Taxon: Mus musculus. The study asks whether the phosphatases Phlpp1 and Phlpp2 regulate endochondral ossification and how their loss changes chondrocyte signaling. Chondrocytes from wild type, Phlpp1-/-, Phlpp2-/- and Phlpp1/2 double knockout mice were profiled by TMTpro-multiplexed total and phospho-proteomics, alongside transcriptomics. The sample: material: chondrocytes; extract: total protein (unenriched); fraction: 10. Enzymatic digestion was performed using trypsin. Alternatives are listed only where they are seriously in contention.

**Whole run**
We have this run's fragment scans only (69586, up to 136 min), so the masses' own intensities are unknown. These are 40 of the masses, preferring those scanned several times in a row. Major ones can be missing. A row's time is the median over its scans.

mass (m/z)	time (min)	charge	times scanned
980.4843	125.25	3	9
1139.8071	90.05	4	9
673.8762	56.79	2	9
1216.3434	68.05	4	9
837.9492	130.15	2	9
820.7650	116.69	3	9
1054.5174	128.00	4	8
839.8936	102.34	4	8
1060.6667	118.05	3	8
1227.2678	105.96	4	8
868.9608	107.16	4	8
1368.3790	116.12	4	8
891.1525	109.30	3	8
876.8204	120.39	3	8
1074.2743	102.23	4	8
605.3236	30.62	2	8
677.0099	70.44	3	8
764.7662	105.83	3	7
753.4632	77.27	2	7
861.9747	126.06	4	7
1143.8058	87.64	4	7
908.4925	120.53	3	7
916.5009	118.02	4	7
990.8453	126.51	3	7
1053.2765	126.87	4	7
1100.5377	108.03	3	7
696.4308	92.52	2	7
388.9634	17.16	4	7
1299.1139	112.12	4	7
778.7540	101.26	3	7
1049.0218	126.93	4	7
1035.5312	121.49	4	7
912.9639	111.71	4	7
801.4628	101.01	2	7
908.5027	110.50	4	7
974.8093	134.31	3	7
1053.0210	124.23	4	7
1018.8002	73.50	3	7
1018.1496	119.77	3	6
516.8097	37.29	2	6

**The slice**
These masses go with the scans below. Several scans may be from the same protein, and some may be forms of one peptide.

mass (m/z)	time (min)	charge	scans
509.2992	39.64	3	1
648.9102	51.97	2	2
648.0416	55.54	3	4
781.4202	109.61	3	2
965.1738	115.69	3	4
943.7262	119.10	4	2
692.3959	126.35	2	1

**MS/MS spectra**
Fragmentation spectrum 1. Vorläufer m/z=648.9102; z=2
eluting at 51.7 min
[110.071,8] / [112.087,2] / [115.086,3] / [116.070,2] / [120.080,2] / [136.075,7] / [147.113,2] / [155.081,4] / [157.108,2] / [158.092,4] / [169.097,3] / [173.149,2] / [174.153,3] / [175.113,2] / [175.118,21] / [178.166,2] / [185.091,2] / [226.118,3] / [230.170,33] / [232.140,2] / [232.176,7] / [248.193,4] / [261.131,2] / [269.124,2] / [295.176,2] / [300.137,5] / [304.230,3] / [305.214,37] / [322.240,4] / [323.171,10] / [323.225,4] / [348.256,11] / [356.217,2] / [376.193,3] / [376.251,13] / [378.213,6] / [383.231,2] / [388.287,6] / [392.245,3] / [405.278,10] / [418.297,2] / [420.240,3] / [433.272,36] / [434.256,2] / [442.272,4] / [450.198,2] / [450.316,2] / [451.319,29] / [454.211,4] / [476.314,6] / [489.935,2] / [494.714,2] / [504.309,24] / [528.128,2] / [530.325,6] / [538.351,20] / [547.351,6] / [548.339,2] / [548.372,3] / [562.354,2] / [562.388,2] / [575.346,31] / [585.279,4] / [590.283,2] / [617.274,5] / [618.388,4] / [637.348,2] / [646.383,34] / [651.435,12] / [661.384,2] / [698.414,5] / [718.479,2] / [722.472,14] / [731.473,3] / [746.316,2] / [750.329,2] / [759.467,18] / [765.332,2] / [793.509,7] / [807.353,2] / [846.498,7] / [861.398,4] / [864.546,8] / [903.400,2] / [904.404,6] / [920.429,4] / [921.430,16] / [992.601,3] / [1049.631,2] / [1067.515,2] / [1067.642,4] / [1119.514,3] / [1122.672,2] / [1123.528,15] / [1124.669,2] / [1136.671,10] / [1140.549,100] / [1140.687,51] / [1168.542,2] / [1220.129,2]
Fragment matches: y1+ +K(tmtpro) = 451.319 | y2+ +S = 538.351 | y3+ +L = 651.435 | y4+ +A = 722.472 | y5+ +A = 793.509 | y6+ +A = 864.546 | b1+ +(tmtpro)-Q = 433.272 | b2+ +A = 504.309 | b3+ +A = 575.346 | b4+ +A = 646.383 | b5+ +L = 759.467 | b6+ +S = 846.498 | a1+ = 405.278 | a2+ = 476.314 | a3+ = 547.351 | a4+ = 618.388 | a5+ = 731.473 | tag ion = 305.214
Peptide candidates: {"(tmtpro)-QAAALSK(tmtpro)": "99%"}

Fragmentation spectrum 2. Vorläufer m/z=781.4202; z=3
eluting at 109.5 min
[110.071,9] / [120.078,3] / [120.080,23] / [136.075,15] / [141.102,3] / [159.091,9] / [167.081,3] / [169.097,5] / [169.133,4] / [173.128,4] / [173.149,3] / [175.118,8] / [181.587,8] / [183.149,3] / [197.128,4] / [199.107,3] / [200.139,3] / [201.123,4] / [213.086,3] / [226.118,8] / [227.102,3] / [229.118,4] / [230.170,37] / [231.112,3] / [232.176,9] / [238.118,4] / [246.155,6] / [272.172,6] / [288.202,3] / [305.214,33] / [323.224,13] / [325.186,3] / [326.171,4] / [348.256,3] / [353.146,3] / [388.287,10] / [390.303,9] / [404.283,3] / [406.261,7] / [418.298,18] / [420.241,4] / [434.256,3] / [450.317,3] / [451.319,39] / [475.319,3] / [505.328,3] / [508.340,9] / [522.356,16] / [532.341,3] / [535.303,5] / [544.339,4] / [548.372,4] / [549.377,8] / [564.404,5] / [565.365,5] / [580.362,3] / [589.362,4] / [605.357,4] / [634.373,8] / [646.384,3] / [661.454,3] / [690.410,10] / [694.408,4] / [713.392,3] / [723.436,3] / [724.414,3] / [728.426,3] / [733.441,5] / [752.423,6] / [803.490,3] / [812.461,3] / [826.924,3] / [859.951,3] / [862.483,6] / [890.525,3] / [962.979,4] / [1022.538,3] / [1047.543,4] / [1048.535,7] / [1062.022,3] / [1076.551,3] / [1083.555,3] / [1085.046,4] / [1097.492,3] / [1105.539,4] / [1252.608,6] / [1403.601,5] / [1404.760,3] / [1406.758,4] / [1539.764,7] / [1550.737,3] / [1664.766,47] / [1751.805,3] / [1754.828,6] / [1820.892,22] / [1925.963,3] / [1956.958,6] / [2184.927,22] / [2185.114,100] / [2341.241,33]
Fragment matches: y1+ +K(tmtpro) = 451.319 | y2+ +A = 522.356 | y9+ = 1105.539 | y10+ +F = 1252.608 | y13+ +SSL = 1539.764 | y14++ +I = 826.924 | y17++ +GNT = 962.979 | b1+ +(tmtpro)-L = 418.298 | b2+ +G = 475.319 | b3+ +N = 589.362 | b4+ +T = 690.410 | b5+ +I = 803.490 | b6+ +S = 890.525 | b16+ = 1820.892 | y2-NH3+ = 505.328 | a1+ = 390.303 | immonium F = 120.080 | tag ion = 305.214
Peptide candidates: {"(tmtpro)-LGNTISSLFGGGTSSDAK(tmtpro) with a sodium ion in place of a proton (+21.982 Da) (unlocalised)": "90%"}

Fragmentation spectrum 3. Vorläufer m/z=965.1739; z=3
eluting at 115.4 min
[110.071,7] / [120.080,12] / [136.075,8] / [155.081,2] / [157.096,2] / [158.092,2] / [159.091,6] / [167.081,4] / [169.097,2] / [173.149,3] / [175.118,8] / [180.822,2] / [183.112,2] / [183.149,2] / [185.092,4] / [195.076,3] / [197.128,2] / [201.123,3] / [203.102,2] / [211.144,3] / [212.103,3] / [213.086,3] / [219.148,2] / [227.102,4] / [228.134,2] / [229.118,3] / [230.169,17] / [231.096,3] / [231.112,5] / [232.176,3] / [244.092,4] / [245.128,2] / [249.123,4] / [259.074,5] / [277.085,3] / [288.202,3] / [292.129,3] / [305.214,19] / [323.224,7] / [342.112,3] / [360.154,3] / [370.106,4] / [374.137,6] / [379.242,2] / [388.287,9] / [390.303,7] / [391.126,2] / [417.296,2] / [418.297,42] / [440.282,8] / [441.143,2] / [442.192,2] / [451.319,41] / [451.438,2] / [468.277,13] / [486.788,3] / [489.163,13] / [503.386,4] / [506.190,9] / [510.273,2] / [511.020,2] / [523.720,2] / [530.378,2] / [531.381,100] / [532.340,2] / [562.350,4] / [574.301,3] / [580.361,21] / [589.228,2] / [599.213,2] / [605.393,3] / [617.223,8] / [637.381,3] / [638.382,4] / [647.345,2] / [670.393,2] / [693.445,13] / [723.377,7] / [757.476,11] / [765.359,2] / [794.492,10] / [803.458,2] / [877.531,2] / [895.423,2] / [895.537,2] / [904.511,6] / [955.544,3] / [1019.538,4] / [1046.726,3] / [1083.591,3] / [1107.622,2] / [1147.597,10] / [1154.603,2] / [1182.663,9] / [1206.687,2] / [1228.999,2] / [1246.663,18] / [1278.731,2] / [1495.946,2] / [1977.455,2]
Fragment matches: y1+ +K(tmtpro) = 451.319 | y2+ +E = 580.361 | y3+ +L = 693.445 | y4+ +T = 794.492 | y5+ +T = 895.537 | b1+ +(tmtpro)-L = 418.297 | b2+ +I = 531.381 | b4+ +PE = 757.476 | b5+ +M(ox) = 904.511 | b6+ +D = 1019.538 | b7+ +Q = 1147.597 | b8+ +V = 1246.663 | y2-H2O+ = 562.350 | y5-H2O+ = 877.531 | y7-CH4SO+ = 1107.622 | y8-CH4SO+ = 1206.687 | b6-CH4SO+ = 955.544 | b7-CH4SO+ = 1083.591 | b8-CH4SO+ = 1182.663 | a1+ = 390.303 | a2+ = 503.386 | int IP-CO = 183.149 | int TT-H2O = 185.092 | int EV-CO = 201.123 | int TT = 203.102 | int IP = 211.144 | int TE-H2O = 213.086 | int PE = 227.102 | int QV = 228.134 | int EV = 229.118 | int TE = 231.096 | int FT-H2O = 231.112 | int DQ = 244.092 | int FT = 249.123 | int EM(ox)-H2O = 259.074 | int EM(ox) = 277.085 | int PEM(ox) = 374.137 | int M(ox)DQ = 391.126 | int PEM(ox)D = 489.163 | int PEM(ox)DQ = 617.223 | immonium F = 120.080 | tag ion = 305.214
Peptide candidates: {"(tmtpro)-LIPEM(ox)DQVFTEVEM(ox)TTLEK(tmtpro)": "99%"}

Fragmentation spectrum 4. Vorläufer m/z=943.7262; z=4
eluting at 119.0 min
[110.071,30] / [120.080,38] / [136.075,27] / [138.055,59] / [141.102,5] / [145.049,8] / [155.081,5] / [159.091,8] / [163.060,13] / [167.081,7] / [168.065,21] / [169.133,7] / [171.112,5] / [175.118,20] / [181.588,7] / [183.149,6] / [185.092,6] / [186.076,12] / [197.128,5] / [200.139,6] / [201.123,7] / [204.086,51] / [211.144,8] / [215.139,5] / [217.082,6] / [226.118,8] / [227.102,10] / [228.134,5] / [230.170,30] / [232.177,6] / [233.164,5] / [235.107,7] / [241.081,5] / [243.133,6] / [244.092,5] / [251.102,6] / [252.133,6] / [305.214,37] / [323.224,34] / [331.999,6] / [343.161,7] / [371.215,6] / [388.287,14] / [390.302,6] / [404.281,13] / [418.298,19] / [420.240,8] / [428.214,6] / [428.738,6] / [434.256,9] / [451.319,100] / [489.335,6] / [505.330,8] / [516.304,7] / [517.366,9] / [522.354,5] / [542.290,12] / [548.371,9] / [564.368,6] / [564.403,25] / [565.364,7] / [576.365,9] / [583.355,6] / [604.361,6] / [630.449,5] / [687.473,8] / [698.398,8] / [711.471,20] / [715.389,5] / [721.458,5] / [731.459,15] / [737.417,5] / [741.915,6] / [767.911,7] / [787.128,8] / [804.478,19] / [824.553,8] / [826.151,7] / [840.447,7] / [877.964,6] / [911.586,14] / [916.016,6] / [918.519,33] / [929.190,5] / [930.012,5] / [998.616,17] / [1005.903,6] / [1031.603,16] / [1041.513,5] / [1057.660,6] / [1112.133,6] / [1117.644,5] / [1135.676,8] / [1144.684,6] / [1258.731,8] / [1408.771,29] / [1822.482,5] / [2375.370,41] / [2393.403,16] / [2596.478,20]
Fragment matches: y1+ +K(tmtpro) = 451.319 | y2+ +L = 564.403 | y3+ +F = 711.471 | y4+ +I = 824.553 | y5+ +S = 911.586 | y6+ +S = 998.616 | y7+ +H = 1135.676 | b1+ +(tmtpro)-L = 418.298 | b2+ +S = 505.330 | b3+ +A = 576.365 | b5+ +LD = 804.478 | b6+ +N = 918.519 | b7+ +L = 1031.603 | b8+ +L = 1144.684 | b9+ +N = 1258.731 | b10++ +H = 698.398 | b11++ +S = 741.915 | a1+ = 390.302 | a3+ = 548.371 | HexNAc fragment oxonium = 138.055 | HexNAc-2H2O oxonium = 168.065 | HexNAc-H2O oxonium = 186.076 | HexNAc oxonium = 204.086 | Y0+ = 2393.403 | Y1+ = 2596.478 | int NL-CO = 200.139 | int SI = 201.123 | int NL = 228.134 | int LDN = 343.161 | immonium H = 110.071 | immonium F = 120.080 | tag ion = 305.214
Peptide candidates: {"(tmtpro)-LSALDNLLN(HexNAc2Hex6)HSSIFLK(tmtpro)": "90%"}

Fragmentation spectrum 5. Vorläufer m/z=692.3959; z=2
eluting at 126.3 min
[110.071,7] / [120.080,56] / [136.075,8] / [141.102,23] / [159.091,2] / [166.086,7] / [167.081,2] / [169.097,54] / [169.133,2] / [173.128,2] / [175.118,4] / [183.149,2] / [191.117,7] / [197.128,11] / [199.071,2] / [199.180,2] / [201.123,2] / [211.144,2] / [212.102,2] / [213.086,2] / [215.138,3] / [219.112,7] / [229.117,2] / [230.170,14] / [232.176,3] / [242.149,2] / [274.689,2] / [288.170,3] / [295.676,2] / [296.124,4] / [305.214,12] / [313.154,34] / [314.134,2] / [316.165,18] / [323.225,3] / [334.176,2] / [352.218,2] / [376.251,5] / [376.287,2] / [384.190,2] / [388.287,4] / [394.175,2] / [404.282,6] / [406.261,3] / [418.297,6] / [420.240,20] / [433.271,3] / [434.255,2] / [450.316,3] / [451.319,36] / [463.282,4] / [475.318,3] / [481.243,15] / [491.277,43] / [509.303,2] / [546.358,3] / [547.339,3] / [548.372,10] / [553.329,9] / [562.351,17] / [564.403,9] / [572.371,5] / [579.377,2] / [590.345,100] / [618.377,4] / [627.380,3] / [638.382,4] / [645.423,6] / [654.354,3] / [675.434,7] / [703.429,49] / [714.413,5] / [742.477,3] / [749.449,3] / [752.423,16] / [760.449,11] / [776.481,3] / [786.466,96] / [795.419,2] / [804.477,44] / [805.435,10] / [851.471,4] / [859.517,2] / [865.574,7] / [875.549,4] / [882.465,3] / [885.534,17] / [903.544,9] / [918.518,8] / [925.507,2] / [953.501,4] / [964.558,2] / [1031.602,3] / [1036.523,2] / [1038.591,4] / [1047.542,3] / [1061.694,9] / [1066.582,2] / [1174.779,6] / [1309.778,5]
Fragment matches: y1+ +F = 166.086 | y2+ +F = 313.154 | y3+ +A = 384.190 | y4+ +P = 481.243 | b1+ +(tmtpro)-D = 420.240 | b2+ +A = 491.277 | b3+ +V = 590.345 | b4+ +I = 703.429 | b5+ +T = 804.477 | b6+ +V = 903.544 | b5-H2O+ = 786.466 | b6-H2O+ = 885.534 | a2+ = 463.282 | a3+ = 562.351 | a4+ = 675.434 | a5+ = 776.481 | a6+ = 875.549 | int PA-CO = 141.102 | int PA = 169.097 | int VP-CO = 169.133 | int TV-CO = 173.128 | int AF-CO = 191.117 | int VP = 197.128 | int TV = 201.123 | int IT = 215.138 | int AF = 219.112 | int PAF = 316.165 | immonium F = 120.080 | tag ion = 305.214
Peptide candidates: {"(tmtpro)-DAVITVPAFF": "99%"}

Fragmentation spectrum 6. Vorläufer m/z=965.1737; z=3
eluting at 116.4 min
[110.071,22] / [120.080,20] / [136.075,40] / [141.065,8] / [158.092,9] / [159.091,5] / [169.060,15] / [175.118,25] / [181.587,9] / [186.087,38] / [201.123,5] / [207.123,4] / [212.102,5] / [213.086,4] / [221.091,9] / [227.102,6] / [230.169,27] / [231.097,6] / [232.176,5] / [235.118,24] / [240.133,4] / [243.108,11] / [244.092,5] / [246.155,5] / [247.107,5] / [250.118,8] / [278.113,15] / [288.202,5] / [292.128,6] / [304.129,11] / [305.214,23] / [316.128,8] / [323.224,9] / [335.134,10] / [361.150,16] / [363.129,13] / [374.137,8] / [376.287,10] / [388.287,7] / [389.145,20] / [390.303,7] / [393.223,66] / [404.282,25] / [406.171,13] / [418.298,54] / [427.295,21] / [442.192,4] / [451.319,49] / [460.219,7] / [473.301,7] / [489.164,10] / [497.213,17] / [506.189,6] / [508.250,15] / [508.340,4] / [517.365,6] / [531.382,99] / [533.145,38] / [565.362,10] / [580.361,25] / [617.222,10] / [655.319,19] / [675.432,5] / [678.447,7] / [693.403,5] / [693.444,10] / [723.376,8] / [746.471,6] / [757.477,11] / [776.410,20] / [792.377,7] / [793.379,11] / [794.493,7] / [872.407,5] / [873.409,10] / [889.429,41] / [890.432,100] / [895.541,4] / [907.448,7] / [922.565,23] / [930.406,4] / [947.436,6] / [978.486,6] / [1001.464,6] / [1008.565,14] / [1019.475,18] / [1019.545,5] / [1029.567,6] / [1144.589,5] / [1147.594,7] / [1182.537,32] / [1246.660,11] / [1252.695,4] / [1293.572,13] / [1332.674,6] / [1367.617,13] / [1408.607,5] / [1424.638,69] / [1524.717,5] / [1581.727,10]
Same precursor as scan 3. Shared peaks include scan 3's b6+, b7+, b8+, y1+, y2+, y3+, y4+ and y5+.
Fragment matches: y1+ +K(tmtpro) = 451.319 | y2+ +E = 580.361 | y3+ +L = 693.444 | y4+ +T = 794.493 | y5+ +T = 895.541 | b1+ +(tmtpro)-L = 418.298 | b2+ +I = 531.382 | b4+ +PE = 757.477 | b6+ +M(ox)D = 1019.545 | b7+ +Q = 1147.594 | b8+ +V = 1246.660 | y3-H2O+ = 675.432 | a1+ = 390.303 | int PEM(ox) = 374.137 | int PEM(ox)D = 489.164 | int PEM(ox)DQ = 617.222 | immonium F = 120.080 | tag ion = 305.214
Peptide candidates: {"(tmtpro)-LIPEM(ox)DQVFTEVEM(ox)TTLEK(tmtpro)": "99%"}

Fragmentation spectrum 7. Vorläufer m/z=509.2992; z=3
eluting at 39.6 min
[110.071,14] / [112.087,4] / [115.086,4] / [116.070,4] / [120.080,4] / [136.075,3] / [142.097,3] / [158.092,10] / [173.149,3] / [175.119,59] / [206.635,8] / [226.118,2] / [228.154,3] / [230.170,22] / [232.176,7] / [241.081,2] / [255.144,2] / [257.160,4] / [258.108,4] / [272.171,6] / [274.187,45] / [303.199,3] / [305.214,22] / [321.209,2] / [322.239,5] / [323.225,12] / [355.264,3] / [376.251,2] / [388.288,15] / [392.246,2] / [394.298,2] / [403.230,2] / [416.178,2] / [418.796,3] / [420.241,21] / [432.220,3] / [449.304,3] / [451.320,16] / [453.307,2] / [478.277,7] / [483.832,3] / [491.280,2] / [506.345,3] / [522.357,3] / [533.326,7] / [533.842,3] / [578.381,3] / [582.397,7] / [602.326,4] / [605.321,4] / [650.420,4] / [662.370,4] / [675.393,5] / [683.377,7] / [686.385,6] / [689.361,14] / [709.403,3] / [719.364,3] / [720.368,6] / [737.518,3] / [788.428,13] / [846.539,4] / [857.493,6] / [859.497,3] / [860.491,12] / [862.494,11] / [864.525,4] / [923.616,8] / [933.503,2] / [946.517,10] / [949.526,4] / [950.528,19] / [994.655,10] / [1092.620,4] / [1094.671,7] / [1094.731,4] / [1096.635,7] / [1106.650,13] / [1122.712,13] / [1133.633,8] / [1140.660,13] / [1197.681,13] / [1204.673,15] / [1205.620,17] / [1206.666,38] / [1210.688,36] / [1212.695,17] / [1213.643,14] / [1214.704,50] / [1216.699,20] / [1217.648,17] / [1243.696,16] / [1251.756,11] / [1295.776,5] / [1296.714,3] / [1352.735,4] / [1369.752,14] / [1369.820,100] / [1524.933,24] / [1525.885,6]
Fragment matches: y1+ +R = 175.119 | y3+ +QE = 432.220 | y4+ +K(tmtpro) = 864.525 | y6+ +LE = 1106.650 | b1+ +(tmtpro)-D = 420.241 | b2+ +L = 533.326 | b3+ +E = 662.370 | b4+ +K(tmtpro) = 1094.671 | y1-NH3+ = 158.092 | a1+ = 392.246 | parent+ = 1525.885 | immonium R-NH3 = 112.087 | tag ion = 305.214
Peptide candidates: {"(tmtpro)-DLEK(tmtpro)QER": "90%"}
Probable co-eluting peptide: (tmtpro)-K(tmtpro)VSAQEVR (3+), giving y2+ = 274.187 | y3+ = 403.230 | y5+ = 602.326 | y6+ = 689.361 | y7+ = 788.428 | b3+ = 923.616 | b4+ = 994.655 | b5+ = 1122.712 | b6+ = 1251.756

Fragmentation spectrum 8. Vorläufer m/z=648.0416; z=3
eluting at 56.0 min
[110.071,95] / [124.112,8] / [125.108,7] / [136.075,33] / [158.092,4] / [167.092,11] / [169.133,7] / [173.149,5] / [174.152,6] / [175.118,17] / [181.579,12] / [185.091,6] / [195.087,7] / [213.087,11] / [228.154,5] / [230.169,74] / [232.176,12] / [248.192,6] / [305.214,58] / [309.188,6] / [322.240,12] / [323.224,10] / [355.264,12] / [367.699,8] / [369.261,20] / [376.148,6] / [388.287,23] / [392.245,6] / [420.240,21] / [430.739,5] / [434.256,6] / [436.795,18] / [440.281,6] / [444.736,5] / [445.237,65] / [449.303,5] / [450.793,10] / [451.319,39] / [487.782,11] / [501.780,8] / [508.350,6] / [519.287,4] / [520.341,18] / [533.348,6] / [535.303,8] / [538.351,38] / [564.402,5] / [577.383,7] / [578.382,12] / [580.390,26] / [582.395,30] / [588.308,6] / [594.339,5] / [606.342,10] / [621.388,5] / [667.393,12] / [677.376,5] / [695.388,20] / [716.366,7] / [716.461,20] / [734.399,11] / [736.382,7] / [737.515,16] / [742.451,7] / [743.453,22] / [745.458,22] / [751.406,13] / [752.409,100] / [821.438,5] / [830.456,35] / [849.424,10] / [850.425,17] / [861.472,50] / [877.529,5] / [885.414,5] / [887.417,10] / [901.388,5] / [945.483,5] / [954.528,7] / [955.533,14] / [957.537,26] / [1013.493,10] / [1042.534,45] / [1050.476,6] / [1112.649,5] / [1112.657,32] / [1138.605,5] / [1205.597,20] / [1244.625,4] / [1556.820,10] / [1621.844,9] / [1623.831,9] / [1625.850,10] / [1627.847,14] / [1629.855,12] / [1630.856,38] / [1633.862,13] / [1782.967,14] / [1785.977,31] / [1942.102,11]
Fragment matches: y1+ +K(tmtpro) = 451.319 | y2+ +S = 538.351 | y3+ +E = 667.393 | y4+ +Y = 830.456 | y5+ +D = 945.483 | y6+ +P = 1042.534 | y7+ +Y = 1205.597 | b1+ +(tmtpro)-K(tmtpro) = 737.515 | b1++ = 369.261 | b2++ +Y = 450.793 | b4+ +PD = 1112.657 | y2-H2O+ = 520.341 | parent+ = 1942.102 | immonium Y = 136.075 | tag ion = 305.214
Peptide candidates: {"(tmtpro)-K(tmtpro)YPDYESK(tmtpro)": "99%"}

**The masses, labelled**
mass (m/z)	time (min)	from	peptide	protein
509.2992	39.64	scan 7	(tmtpro)-DLEK(tmtpro)QER	Hyou1
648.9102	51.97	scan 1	(tmtpro)-QAAALSK(tmtpro)	Hyou1 (or a close relative)
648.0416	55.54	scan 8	(tmtpro)-K(tmtpro)YPDYESK(tmtpro)	Hyou1
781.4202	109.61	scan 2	(tmtpro)-LGNTISSLFGGGTSSDAK(tmtpro) + a sodium ion in place of a proton (+21.982 Da) (site open)	Hyou1
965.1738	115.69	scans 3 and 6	(tmtpro)-LIPEM(ox)DQVFTEVEM(ox)TTLEK(tmtpro)	Hyou1
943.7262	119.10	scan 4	(tmtpro)-LSALDNLLN(HexNAc2Hex6)HSSIFLK(tmtpro)	Hyou1
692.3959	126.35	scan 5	(tmtpro)-DAVITVPAFF	Hyou1

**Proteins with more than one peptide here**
- Scans 1, 2, 3, 4, 5, 6, 7 and 8: 7 peptides of Hypoxia up-regulated protein 1 (Hyou1, Q9JKR6). These scans cover residues 171-180, 422-428, 530-537, 577-594, 730-736, 822-837 and 841-859 of its 999 residues. 1 of the peptides could also come from a close relative.